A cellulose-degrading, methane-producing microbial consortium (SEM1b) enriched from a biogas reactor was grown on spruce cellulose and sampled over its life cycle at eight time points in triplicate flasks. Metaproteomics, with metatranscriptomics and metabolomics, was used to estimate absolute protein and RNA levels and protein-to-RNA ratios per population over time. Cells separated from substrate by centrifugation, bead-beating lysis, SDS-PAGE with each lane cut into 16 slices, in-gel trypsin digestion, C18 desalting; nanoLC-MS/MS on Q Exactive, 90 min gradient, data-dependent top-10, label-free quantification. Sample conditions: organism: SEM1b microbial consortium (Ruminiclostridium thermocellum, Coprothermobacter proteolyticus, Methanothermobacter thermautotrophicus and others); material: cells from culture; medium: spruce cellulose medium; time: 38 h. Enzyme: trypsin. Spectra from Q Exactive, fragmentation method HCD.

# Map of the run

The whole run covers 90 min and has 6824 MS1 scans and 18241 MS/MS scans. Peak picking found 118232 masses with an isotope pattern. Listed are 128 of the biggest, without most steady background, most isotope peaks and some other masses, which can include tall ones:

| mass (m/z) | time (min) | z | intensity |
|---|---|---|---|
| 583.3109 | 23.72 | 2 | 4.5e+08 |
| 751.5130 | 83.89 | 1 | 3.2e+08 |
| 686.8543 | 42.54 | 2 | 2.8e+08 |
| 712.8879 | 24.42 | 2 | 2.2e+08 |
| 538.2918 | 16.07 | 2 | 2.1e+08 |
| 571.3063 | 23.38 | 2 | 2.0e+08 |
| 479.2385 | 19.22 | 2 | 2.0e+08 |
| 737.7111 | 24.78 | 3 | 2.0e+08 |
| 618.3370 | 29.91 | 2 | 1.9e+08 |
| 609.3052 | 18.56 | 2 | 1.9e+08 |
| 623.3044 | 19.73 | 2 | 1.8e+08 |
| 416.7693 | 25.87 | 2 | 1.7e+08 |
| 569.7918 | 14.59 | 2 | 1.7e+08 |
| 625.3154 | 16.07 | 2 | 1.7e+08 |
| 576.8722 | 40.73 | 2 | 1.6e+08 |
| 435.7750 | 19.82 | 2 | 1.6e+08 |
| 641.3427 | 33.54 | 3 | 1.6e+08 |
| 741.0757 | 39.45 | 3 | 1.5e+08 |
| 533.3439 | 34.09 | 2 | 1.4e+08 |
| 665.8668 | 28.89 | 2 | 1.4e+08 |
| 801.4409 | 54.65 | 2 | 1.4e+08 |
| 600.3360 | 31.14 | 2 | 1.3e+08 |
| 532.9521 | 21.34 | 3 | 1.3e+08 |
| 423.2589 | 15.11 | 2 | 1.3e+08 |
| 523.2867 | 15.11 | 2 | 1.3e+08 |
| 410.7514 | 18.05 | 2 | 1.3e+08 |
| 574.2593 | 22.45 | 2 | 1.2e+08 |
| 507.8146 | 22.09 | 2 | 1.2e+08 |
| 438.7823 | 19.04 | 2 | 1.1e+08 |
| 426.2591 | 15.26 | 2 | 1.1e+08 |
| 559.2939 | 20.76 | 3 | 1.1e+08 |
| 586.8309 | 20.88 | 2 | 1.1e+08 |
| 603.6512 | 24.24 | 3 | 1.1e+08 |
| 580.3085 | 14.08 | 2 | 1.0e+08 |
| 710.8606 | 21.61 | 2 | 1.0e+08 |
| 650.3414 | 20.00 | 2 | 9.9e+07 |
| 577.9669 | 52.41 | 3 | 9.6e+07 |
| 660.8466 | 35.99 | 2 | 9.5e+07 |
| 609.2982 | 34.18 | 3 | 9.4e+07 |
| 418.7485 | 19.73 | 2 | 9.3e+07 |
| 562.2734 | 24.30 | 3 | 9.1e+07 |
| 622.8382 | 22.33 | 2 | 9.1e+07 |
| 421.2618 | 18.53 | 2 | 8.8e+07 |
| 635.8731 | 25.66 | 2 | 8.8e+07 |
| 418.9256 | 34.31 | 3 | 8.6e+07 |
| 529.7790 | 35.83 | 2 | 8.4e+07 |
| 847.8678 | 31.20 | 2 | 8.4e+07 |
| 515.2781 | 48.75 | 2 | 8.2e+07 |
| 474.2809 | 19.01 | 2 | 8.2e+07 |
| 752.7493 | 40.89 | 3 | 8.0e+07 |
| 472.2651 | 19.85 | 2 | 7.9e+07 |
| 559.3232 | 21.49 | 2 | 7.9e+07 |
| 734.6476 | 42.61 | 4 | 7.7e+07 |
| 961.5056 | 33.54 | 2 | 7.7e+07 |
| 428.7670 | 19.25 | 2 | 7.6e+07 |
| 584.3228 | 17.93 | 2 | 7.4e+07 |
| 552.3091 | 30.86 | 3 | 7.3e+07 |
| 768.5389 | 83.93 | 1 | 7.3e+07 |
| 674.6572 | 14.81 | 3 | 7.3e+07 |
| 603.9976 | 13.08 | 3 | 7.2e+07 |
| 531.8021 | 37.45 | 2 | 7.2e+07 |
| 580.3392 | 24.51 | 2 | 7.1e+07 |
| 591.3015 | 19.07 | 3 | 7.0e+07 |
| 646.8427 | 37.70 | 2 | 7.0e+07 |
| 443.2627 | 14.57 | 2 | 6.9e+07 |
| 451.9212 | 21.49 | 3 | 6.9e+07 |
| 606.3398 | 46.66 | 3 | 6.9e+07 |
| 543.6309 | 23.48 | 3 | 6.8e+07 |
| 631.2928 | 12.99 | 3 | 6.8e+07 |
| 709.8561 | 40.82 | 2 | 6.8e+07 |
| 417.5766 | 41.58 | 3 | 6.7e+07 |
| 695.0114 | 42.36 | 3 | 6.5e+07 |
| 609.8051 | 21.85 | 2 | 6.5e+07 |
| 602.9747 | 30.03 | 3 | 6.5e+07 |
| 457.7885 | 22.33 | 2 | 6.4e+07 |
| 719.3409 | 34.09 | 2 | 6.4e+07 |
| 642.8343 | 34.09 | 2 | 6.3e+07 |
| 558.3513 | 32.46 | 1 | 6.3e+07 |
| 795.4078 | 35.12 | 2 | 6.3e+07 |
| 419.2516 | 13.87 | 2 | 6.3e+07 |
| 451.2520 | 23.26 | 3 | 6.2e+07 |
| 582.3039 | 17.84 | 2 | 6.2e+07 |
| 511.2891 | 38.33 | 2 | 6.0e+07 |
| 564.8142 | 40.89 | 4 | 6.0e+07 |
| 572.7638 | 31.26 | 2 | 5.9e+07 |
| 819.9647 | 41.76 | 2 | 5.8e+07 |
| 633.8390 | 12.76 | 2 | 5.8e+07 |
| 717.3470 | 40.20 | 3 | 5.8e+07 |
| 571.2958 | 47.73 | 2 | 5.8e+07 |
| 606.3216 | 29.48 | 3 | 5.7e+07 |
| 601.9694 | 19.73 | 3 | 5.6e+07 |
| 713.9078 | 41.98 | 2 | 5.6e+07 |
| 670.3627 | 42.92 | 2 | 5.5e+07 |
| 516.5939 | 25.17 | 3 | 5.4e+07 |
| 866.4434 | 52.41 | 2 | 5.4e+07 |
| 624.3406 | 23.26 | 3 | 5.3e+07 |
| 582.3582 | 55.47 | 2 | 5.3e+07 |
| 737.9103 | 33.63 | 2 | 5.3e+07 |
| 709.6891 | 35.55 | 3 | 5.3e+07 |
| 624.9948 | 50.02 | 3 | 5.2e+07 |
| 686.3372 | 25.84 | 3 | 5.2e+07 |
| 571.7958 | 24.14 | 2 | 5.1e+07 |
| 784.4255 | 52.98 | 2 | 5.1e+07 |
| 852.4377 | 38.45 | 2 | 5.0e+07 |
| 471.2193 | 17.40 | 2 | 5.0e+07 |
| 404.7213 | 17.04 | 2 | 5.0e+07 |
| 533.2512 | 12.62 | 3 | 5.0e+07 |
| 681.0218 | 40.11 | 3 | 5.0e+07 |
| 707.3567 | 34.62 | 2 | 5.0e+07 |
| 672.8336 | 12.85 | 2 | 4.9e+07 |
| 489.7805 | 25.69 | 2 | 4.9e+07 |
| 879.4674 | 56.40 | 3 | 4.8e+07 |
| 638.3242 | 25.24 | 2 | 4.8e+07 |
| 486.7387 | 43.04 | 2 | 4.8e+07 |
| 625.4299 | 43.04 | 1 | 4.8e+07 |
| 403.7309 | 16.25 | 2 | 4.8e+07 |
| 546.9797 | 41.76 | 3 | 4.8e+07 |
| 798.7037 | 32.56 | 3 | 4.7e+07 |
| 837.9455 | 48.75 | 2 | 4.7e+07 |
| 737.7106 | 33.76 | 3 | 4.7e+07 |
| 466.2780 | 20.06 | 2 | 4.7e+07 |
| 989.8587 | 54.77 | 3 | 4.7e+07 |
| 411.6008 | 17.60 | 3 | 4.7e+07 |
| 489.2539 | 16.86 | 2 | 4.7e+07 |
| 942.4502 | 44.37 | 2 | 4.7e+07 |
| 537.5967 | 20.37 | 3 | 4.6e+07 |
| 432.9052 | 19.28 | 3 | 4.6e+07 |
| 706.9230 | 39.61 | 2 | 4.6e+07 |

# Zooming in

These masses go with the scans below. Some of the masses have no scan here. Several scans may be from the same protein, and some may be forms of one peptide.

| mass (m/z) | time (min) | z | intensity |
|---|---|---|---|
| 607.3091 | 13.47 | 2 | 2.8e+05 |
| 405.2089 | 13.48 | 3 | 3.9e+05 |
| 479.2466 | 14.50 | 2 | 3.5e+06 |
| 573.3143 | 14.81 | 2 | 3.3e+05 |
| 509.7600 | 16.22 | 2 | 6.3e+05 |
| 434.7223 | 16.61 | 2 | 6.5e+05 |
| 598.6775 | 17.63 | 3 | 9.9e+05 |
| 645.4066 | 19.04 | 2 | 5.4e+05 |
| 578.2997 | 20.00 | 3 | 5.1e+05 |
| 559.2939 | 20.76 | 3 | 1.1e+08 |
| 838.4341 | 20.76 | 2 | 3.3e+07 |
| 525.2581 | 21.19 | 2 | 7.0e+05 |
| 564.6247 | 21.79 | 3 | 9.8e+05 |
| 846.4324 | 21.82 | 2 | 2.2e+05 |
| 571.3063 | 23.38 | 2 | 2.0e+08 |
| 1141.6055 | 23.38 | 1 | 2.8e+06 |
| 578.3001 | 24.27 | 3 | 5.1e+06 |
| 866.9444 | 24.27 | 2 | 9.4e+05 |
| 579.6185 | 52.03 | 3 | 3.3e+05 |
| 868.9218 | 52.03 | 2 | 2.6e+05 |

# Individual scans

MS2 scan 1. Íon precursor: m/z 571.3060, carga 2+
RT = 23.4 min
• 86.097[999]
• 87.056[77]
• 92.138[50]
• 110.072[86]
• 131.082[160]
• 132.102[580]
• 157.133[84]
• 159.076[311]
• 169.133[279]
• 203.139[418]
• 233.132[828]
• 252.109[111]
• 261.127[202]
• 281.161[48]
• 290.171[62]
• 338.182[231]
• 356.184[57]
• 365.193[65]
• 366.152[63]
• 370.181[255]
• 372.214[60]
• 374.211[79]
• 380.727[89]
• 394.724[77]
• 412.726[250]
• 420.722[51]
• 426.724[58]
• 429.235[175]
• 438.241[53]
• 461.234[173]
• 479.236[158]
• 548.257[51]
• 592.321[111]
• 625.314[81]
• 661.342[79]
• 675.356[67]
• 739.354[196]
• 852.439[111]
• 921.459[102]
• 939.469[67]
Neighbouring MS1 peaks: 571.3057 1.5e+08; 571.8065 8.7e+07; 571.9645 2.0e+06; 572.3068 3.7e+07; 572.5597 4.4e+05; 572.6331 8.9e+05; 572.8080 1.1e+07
Best candidate: M[Oxidation]IINHNISAL 99%
Fragment assignments:
86.097,imm. L/I
87.056,imm. N
110.072,imm. H
131.082,int(SA-CO)
132.102,y1+
159.076,int(SA)
203.139,y2+
233.132,a2+
252.109,int(NH)
261.127,b2+
290.171,y3+
365.193,int(INH)
366.152,int(NHN)
370.181,b6++
374.211,b3+
426.724,b7++
461.234,b8-H2O++
479.236,int(INHN)
625.314,b5+
675.356,b6-CH4SO+
739.354,b6+
852.439,b7+
921.459,b8-H2O+
939.469,b8+

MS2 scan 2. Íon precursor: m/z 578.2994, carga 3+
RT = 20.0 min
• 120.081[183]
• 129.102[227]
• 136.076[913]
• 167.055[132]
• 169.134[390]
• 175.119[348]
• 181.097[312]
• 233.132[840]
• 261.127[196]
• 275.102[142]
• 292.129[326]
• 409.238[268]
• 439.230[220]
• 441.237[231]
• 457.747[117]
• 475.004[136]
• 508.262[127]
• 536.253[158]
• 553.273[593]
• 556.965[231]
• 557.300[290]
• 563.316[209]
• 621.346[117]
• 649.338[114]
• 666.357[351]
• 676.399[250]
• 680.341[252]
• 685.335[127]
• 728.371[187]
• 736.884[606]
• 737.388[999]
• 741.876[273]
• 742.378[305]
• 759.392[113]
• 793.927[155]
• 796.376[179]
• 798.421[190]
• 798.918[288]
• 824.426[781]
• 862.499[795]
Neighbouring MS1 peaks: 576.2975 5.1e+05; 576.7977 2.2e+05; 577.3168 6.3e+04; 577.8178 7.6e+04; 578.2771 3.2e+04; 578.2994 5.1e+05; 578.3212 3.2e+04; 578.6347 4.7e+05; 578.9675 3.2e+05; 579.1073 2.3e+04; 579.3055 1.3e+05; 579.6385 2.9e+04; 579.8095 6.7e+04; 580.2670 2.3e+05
Best candidate: M[Oxidation]IINH[Carbamidomethyl]NISALNTYR 70%
Fragment assignments:
136.076,imm. Y
175.119,y1+
233.132,a2+
261.127,b2+
439.230,y3+
553.273,y4+
556.965,p-CH4SO+++
557.300,p-CH4SO+++ iso1
666.357,y5+
680.341,y11++
728.371,y12-NH3++
736.884,y12++
737.388,y6+
796.376,b6+
824.426,y7+

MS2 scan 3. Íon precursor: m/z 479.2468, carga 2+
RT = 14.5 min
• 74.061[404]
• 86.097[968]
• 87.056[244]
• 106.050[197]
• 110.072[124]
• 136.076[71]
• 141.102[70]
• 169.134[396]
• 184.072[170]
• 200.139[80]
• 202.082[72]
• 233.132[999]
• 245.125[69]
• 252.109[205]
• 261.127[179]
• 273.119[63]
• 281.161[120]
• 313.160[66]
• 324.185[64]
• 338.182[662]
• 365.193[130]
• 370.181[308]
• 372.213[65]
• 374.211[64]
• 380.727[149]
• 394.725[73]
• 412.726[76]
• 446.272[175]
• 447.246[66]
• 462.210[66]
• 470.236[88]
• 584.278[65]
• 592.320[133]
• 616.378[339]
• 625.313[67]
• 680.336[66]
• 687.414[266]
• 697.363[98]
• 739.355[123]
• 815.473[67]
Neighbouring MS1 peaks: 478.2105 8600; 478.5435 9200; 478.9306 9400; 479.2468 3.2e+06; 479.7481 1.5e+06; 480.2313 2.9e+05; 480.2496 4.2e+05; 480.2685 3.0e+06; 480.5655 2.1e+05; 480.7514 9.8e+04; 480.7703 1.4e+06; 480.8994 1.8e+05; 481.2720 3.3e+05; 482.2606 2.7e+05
Compared with scan 1, the neutral mass is about 184.12 Da lighter. Recurring here: that scan's b2+, b3+, b5+, b6+ and b6++. Moved by the same mass: that scan's y3+ to 106.050 (y1+ here).
Best candidate: M[Oxidation]IINHNIS 99%
Fragment assignments:
86.097,imm. L/I
87.056,imm. N
106.050,y1+
110.072,imm. H
233.132,a2+
252.109,int(NH)
261.127,b2+
313.160,b5++
365.193,int(INH)
370.181,b6++
374.211,b3+
447.246,p-CH4SO++
470.236,y4+
584.278,y5+
625.313,b5+
680.336,y6-NH3+
697.363,y6+
739.355,b6+

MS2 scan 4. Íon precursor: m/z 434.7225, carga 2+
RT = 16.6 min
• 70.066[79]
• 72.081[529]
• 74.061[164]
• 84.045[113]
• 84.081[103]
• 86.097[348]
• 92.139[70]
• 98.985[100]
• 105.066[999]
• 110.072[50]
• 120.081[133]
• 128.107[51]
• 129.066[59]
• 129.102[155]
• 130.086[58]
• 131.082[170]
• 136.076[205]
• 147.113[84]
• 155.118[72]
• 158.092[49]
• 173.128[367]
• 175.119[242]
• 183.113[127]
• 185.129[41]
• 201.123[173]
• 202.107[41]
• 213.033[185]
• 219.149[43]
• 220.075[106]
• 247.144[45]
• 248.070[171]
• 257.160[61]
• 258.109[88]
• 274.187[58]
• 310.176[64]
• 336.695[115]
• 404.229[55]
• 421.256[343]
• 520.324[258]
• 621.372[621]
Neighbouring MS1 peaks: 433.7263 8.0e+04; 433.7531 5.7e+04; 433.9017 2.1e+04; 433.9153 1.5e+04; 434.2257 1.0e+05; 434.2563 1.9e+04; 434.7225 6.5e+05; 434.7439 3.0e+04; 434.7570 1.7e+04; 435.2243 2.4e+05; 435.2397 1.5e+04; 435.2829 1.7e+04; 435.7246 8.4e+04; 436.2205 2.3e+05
Best candidate: SC[Carbamidomethyl]TVFVR 99%
Fragment assignments:
72.081,imm. V
74.061,imm. T
120.081,imm. F
158.092,y1-NH3+
175.119,y1+
220.075,a2+
248.070,b2+
257.160,y2-NH3+
274.187,y2+
404.229,y3-NH3+
421.256,y3+
520.324,y4+
621.372,y5+

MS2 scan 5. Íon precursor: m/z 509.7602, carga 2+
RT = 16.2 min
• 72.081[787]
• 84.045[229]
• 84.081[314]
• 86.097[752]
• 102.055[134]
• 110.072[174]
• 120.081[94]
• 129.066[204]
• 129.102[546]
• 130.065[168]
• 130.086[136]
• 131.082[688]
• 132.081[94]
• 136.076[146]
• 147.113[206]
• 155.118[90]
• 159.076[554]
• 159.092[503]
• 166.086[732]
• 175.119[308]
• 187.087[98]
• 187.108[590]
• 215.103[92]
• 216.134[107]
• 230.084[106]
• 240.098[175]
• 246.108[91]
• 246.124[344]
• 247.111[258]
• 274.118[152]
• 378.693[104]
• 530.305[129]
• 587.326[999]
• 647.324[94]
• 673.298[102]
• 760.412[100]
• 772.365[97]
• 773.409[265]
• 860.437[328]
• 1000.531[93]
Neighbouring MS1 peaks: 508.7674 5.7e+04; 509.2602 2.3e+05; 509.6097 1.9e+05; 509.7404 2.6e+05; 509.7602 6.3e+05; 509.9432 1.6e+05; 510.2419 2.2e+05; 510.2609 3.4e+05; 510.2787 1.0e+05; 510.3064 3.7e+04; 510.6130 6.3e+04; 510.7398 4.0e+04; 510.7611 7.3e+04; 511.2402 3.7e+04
Best candidate: SASWGNQIR 99%
Fragment assignments:
84.045,imm. Q-NH3
86.097,imm. L/I
131.082,a2+
159.076,b2+
159.092,imm. W
175.119,y1+
246.108,b3+
246.124,int(SW-CO)
274.118,int(SW)
378.693,y6-NH3++
530.305,y4+
587.326,y5+
773.409,y6+
860.437,y7+

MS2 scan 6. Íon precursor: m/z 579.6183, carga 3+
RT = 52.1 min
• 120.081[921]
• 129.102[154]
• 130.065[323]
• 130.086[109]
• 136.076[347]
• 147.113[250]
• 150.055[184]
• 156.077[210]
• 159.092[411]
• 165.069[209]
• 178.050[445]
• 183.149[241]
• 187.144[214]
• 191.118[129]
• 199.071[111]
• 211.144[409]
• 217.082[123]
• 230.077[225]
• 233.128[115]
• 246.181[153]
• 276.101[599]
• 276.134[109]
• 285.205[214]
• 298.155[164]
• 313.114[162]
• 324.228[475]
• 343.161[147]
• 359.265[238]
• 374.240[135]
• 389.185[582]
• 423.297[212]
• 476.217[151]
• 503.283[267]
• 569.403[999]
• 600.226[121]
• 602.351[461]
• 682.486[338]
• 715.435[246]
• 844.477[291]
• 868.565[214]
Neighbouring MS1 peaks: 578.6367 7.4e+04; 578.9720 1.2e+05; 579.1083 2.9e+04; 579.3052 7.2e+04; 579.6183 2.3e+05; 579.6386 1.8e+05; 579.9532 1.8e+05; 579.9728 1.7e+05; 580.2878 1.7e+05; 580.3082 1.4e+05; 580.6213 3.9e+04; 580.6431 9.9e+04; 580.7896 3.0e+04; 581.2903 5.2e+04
Best candidate: DNTASEFQEIVENIK 99%
Fragment assignments:
120.081,imm. F
129.102,y1-H2O+
130.086,y1-NH3+
147.113,y1+
230.077,b2+
313.114,b3-H2O+
343.161,int(VEN)
374.240,y3+
503.283,y4+
600.226,b6-H2O+
602.351,y5+
715.435,y6+
844.477,y7+

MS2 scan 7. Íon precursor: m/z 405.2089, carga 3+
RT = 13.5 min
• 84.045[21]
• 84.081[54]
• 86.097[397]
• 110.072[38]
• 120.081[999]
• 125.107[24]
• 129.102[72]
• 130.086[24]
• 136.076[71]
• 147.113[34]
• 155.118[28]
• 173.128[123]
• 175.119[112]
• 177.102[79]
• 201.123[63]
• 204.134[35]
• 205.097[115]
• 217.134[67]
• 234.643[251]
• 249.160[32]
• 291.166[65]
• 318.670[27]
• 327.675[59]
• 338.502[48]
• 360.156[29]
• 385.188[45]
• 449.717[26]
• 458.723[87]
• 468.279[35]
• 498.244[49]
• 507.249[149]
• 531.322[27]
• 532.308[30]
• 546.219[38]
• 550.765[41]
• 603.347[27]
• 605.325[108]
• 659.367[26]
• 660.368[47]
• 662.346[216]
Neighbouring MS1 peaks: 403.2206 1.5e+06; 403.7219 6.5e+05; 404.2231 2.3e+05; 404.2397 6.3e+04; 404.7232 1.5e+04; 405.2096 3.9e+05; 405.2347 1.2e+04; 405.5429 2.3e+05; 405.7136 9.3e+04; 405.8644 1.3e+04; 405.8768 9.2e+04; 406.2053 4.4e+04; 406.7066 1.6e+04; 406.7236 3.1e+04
Best candidate: LSPFDADHRR 99%
Fragment assignments:
86.097,imm. L/I
110.072,imm. H
120.081,imm. F
173.128,a2+
175.119,y1+
201.123,b2+
234.643,y3++
318.670,y5-H2O++
327.675,y5++
338.502,y8+++
360.156,int(PFD)
385.188,y6++
449.717,y7-H2O++
458.723,y7++
468.279,y3+
498.244,y8-H2O++
507.249,y8++
546.219,int(PFDAD)
550.765,y9++

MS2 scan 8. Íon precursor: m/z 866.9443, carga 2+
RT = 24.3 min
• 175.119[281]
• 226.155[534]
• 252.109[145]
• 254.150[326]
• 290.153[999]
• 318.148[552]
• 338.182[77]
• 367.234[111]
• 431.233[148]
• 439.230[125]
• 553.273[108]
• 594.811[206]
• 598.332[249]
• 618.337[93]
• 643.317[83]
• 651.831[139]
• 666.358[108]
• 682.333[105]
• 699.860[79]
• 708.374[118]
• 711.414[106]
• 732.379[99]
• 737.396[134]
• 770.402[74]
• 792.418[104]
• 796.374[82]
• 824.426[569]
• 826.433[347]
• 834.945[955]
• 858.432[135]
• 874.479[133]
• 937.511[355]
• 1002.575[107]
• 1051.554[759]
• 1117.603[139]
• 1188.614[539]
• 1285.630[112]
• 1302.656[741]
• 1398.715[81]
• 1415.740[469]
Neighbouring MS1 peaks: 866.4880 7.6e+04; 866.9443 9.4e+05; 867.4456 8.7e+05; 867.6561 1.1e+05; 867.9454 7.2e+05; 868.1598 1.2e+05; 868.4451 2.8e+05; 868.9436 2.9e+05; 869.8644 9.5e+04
Best candidate: [Carbamidomethyl]-M[Oxidation]IINHNISALNTYR 70%
Fragment assignments:
175.119,y1+
252.109,int(NH)
254.150,b2-CH4SO+
290.153,a2+
318.148,b2+
338.182,y2+
367.234,b3-CH4SO+
431.233,b3+
439.230,y3+
553.273,y4+
594.811,y10++
618.337,b5-CH4SO+
643.317,y11-NH3++
651.831,y11++
666.358,y5+
682.333,b5+
699.860,y12-NH3++
708.374,y12++
732.379,b6-CH4SO+
737.396,y6+
796.374,b6+
824.426,y7+
834.945,p-CH4SO++
858.432,p-NH3++
937.511,y8+
1051.554,y9+
1188.614,y10+
1285.630,y11-NH3+
1302.656,y11+
1398.715,y12-NH3+
1415.740,y12+

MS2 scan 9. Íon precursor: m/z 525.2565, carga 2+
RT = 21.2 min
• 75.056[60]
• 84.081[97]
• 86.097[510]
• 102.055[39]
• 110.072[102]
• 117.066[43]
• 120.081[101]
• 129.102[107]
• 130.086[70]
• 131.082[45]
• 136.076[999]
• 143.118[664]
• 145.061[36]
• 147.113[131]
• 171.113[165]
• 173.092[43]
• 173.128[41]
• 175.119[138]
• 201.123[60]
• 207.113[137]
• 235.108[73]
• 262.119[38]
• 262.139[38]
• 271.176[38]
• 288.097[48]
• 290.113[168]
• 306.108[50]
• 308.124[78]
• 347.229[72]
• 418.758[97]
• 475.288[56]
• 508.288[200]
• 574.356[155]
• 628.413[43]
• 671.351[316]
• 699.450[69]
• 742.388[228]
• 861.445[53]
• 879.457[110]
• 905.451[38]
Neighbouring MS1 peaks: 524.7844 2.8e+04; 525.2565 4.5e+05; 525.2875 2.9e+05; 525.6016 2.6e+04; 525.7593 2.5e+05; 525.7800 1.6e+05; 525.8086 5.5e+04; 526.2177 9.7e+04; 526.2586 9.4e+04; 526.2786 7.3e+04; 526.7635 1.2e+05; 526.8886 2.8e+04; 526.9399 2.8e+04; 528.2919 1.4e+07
Best candidate: GSYAYGYLR 99%
Fragment assignments:
86.097,imm. L/I
117.066,a2+
136.076,imm. Y
145.061,b2+
175.119,y1+
207.113,int(YA-CO)
235.108,int(YA)
271.176,y2-NH3+
290.113,b3-H2O+
308.124,b3+
508.288,y4+
671.351,y5+
742.388,y6+
905.451,y7+

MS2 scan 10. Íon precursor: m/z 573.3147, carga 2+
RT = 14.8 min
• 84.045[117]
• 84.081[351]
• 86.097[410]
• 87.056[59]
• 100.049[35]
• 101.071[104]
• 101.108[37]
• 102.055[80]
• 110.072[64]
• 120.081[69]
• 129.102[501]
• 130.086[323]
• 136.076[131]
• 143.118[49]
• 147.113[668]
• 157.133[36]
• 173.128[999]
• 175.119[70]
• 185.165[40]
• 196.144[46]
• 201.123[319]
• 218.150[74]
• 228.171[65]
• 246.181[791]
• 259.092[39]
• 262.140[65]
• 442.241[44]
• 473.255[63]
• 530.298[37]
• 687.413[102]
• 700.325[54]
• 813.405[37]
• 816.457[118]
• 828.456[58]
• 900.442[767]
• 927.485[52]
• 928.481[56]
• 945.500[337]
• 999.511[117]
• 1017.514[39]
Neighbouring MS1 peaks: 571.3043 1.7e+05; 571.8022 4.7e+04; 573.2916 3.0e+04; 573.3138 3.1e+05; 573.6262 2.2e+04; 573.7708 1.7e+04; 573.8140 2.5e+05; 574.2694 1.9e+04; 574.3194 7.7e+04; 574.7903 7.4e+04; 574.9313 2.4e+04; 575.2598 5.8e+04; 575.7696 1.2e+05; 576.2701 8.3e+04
Best candidate: SLEEIRGDVK 98%
Fragment assignments:
84.045,imm. E-H2O
84.081,imm. K-NH3
86.097,imm. L/I
101.108,imm. K
102.055,imm. E
129.102,y1-H2O+
130.086,y1-NH3+
147.113,y1+
173.128,a2+
201.123,b2+
228.171,y2-H2O+
246.181,y2+
259.092,int(EE)
442.241,int(IRGD)
473.255,y8++
687.413,y6+
816.457,y7+
900.442,b8+
927.485,y8-H2O+
928.481,y8-NH3+
945.500,y8+
999.511,b9+

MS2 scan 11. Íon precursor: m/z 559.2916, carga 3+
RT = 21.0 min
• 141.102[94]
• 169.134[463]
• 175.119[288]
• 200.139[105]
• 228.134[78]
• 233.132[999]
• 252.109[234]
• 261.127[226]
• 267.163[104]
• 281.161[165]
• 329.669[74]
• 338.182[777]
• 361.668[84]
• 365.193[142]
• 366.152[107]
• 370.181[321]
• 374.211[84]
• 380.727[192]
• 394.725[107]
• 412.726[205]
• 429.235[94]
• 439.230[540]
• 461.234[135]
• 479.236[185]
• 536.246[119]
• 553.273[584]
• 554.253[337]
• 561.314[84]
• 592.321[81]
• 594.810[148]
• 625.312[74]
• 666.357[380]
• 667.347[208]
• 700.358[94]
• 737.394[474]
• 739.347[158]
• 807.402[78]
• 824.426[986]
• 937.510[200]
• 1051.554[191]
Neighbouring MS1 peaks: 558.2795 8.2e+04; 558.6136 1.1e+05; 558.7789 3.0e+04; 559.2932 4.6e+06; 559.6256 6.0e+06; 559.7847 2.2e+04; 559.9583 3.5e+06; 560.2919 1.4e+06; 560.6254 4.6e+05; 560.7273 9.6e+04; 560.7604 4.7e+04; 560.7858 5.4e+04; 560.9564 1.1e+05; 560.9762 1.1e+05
Relative to scan 1, this peptide measures about 534.26 Da heavier. Recurring here: that scan's b2+, b3+, b5+ and b6++. Shifted by that mass: that scan's y1+ to 666.357 (y5+ here), y2+ to 737.394 (y6+ here), y3+ to 824.426 (y7+ here).
Best candidate: M[Oxidation]IINHNISALNTYR 99%
Fragment assignments:
175.119,y1+
200.139,int(IN-CO)
228.134,int(IN)
233.132,a2+
252.109,int(NH)
261.127,b2+
338.182,y2+
361.668,b6-NH3++
365.193,int(INH)
366.152,int(NHN)
370.181,b6++
374.211,b3+
439.230,y3+
461.234,b8-H2O++
479.236,int(INHN)
536.246,y4-NH3+
553.273,y4+
561.314,b5-CH4SO+
594.810,y10++
625.312,b5+
666.357,y5+
737.394,y6+
807.402,y7-NH3+
824.426,y7+
937.510,y8+
1051.554,y9+

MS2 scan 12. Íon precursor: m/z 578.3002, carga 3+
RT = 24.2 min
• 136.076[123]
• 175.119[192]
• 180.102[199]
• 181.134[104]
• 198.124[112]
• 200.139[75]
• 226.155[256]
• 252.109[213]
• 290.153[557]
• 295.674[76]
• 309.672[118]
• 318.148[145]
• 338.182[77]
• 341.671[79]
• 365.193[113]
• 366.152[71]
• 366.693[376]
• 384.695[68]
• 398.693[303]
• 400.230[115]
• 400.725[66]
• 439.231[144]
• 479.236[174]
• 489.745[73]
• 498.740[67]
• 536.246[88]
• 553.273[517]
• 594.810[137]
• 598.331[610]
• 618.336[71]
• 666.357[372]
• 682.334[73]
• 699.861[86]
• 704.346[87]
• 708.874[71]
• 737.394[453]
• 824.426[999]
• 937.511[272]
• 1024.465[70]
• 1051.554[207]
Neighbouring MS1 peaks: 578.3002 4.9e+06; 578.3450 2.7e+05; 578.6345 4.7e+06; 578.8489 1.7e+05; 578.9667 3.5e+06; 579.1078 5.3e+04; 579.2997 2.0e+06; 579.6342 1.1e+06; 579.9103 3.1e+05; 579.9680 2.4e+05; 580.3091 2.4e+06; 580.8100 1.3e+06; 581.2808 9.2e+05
Compared with scan 11, the neutral mass is about 57.03 Da heavier. The peaks in common include scan 11's y3+, y4+, y5+, y6+, y7+, y8+, y9+ and y10++. Moved by the same mass, divided by the ion's charge: scan 11's b2+ to 318.148, b5+ to 682.334, b6++ to 398.693.
Best candidate: [Carbamidomethyl]-M[Oxidation]IINHNISALNTYR 70%
Fragment assignments:
136.076,imm. Y
175.119,y1+
252.109,int(NH)
290.153,a2+
318.148,b2+
338.182,y2+
341.671,b5++
365.193,int(INH)
366.152,int(NHN)
398.693,b6++
439.231,y3+
479.236,int(INHN)
489.745,b8-H2O++
536.246,y4-NH3+
553.273,y4+
594.810,y10++
618.336,b5-CH4SO+
666.357,y5+
682.334,b5+
699.861,y12-NH3++
737.394,y6+
824.426,y7+
937.511,y8+
1051.554,y9+

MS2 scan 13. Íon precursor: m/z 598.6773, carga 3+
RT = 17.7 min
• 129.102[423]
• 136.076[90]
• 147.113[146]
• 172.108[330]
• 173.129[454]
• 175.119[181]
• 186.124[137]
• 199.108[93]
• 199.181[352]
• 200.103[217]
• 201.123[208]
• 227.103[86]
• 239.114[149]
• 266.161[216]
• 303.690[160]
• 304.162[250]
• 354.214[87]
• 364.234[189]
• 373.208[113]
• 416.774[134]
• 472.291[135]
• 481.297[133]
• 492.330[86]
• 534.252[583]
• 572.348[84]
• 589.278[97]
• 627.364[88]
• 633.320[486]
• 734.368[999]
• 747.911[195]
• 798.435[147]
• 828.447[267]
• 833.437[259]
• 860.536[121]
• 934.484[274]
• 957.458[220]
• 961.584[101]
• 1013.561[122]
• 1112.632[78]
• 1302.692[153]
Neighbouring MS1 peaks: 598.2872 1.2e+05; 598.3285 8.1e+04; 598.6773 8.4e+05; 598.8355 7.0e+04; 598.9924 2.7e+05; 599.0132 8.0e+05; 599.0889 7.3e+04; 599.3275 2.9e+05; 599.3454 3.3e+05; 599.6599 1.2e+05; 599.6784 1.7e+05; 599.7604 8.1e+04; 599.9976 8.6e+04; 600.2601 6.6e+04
Best candidate: LIHKPTGITVTVTEER 99%
Fragment assignments:
173.129,int(TV-CO)
175.119,y1+
199.108,int(PT)
199.181,a2+
201.123,int(TV)
266.161,int(HK)
304.162,y2+
364.234,b3+
373.208,int(TGIT)
472.291,b9-H2O++
481.297,b9++
492.330,b4+
534.252,y4+
633.320,y5+
734.368,y6+
833.437,y7+
860.536,b8+
934.484,y8+
961.584,b9+
1302.692,y12+

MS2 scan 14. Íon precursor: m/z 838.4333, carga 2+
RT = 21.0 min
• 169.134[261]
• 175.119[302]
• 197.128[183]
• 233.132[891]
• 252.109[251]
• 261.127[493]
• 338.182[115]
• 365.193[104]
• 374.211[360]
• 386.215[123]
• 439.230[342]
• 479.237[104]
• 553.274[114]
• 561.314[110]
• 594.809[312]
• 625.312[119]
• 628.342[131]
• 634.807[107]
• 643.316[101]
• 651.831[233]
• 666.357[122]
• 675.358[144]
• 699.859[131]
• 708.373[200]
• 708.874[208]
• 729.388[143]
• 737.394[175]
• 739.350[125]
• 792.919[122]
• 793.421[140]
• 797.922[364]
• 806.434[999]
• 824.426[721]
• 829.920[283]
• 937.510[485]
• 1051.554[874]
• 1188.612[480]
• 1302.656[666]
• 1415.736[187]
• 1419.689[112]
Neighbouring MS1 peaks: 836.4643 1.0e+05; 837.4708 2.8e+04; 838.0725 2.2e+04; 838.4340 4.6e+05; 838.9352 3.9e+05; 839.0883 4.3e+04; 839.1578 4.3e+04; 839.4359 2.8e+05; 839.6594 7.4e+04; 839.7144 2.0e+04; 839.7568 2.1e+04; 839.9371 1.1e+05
Same neutral mass as scan 11, at another charge and at about the same time. Recurring here: that scan's y3+, y4+, y5+, y6+, y7+, y8+, y9+ and y10++.
Best candidate: M[Oxidation]IINHNISALNTYR 99%
Fragment assignments:
175.119,y1+
197.128,b2-CH4SO+
233.132,a2+
252.109,int(NH)
261.127,b2+
338.182,y2+
365.193,int(INH)
374.211,b3+
439.230,y3+
479.237,int(INHN)
553.274,y4+
561.314,b5-CH4SO+
594.809,y10++
625.312,b5+
643.316,y11-NH3++
651.831,y11++
666.357,y5+
675.358,b6-CH4SO+
699.859,y12-NH3++
708.373,y12++
708.874,y12++ iso1
737.394,y6+
739.350,b6+
806.434,p-CH4SO++
824.426,y7+
829.920,p-NH3++
937.510,y8+
1051.554,y9+
1188.612,y10+
1302.656,y11+
1415.736,y12+

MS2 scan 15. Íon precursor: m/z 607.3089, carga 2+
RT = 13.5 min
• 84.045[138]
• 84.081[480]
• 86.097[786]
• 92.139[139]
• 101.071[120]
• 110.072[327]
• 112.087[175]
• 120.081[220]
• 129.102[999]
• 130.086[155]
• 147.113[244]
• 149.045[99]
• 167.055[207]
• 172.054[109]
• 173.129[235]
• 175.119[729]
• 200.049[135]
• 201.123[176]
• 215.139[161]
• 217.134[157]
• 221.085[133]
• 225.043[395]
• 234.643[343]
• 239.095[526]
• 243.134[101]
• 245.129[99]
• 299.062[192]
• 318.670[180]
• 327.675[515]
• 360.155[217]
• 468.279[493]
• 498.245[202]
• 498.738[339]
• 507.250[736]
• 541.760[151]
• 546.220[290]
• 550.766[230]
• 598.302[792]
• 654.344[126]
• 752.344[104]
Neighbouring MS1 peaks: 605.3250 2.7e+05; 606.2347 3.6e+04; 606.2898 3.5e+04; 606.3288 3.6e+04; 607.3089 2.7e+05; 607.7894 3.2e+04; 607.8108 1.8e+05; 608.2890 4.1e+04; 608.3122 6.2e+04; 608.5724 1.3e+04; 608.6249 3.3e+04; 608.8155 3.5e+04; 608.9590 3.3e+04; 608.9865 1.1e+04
The same neutral mass as scan 7, in a different charge state and at about the same time. Shared peaks include scan 7's b2+, y1+, y3+, y5++, y8++ and y9++.
Best candidate: LSPFDADHRR 98%
Fragment assignments:
86.097,imm. L/I
110.072,imm. H
112.087,imm. R-NH3
120.081,imm. F
173.129,a2+
175.119,y1+
201.123,b2+
217.134,int(PF-CO)
245.129,int(PF)
318.670,y5-H2O++
327.675,y5++
360.155,int(PFD)
468.279,y3+
498.245,y8-H2O++
498.738,y8-NH3++
507.250,y8++
541.760,y9-H2O++
546.220,int(PFDAD)
550.766,y9++
598.302,p-H2O++
654.344,y5+
752.344,y6-NH3+

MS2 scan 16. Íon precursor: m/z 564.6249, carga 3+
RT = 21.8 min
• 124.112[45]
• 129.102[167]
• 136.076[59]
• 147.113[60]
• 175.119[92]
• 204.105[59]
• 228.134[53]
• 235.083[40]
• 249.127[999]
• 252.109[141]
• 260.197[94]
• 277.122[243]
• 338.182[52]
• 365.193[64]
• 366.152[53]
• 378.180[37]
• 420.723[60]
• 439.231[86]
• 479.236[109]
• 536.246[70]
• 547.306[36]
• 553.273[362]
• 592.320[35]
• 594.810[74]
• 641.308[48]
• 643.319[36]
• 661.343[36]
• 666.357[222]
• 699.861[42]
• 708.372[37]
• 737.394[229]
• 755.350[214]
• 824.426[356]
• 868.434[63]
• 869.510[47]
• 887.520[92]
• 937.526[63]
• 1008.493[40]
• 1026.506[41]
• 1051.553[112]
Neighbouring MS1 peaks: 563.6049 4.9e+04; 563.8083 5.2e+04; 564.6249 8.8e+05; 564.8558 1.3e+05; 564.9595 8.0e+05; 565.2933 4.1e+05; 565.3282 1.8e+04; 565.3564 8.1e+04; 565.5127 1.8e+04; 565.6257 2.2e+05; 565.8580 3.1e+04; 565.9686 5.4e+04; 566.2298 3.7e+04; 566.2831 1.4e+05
Relative to scan 11, the neutral mass is about 16.00 Da heavier. Shared peaks include that scan's y2+, y3+, y4+, y5+, y6+, y7+, y9+ and y10++. Moved by the same mass, divided by the ion's charge: scan 11's b2+ to 277.122, b5+ to 641.308, b6++ to 378.180.
Best candidate: M[Dioxidation]IINHNISALNTYR 90%
Fragment assignments:
136.076,imm. Y
175.119,y1+
228.134,int(IN)
249.127,a2+
252.109,int(NH)
277.122,b2+
338.182,y2+
365.193,int(INH)
366.152,int(NHN)
378.180,b6++
439.231,y3+
479.236,int(INHN)
536.246,y4-NH3+
553.273,y4+
594.810,y10++
641.308,b5+
643.319,y11-NH3++
666.357,y5+
699.861,y12-NH3++
708.372,y12++
737.394,y6+
755.350,b6+
824.426,y7+
868.434,b7+
1008.493,b9-H2O+
1026.506,b9+
1051.553,y9+

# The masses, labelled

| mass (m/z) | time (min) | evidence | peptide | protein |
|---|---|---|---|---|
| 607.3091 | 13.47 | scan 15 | LSPFDADHRR | prfB |
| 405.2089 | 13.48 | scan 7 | LSPFDADHRR | prfB |
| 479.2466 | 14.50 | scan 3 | M[Oxidation]IINHNIS | fla |
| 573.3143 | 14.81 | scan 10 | SLEEIRGDVK | prfB |
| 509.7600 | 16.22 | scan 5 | SASWGNQIR | prfB |
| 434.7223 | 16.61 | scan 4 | SC[Carbamidomethyl]TVFVR | prfB |
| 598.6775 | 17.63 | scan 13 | LIHKPTGITVTVTEER | prfB |
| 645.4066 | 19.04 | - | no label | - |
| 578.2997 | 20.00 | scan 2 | M[Oxidation]IINH[Carbamidomethyl]NISALNTYR (uncertain) | fla, if the peptide is right |
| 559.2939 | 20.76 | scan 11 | M[Oxidation]IINHNISALNTYR | fla |
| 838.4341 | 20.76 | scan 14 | M[Oxidation]IINHNISALNTYR | fla |
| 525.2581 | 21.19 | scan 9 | GSYAYGYLR | prfB |
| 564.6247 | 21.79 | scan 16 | M[Dioxidation]IINHNISALNTYR | fla |
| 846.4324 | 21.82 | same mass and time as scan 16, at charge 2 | M[Dioxidation]IINHNISALNTYR | fla |
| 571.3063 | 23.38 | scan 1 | M[Oxidation]IINHNISAL | fla |
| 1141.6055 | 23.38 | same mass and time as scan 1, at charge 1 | M[Oxidation]IINHNISAL | fla |
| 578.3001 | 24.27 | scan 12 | [Carbamidomethyl]-M[Oxidation]IINHNISALNTYR (uncertain) | fla, if the peptide is right |
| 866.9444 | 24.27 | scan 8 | [Carbamidomethyl]-M[Oxidation]IINHNISALNTYR (uncertain) | fla, if the peptide is right |
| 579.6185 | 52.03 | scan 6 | DNTASEFQEIVENIK | prfB |
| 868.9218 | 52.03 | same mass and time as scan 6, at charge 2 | DNTASEFQEIVENIK | prfB |

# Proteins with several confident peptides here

- Scans 1, 3, 11, 14 and 16: 3 peptides of Flagellin (fla, L7VMT1, Thermoclostridium stercorarium). These scans cover residues 1-14 of its 414 residues. Scans 2, 8 and 12 may belong here too.
- Scans 4, 5, 6, 7, 9, 10, 13 and 15: 7 peptides of Peptide chain release factor 2 (prfB, B5Y946, Coprothermobacter proteolyticus). These scans cover residues 11-25, 177-192, 203-212, 261-276 and 304-322 of its 370 residues.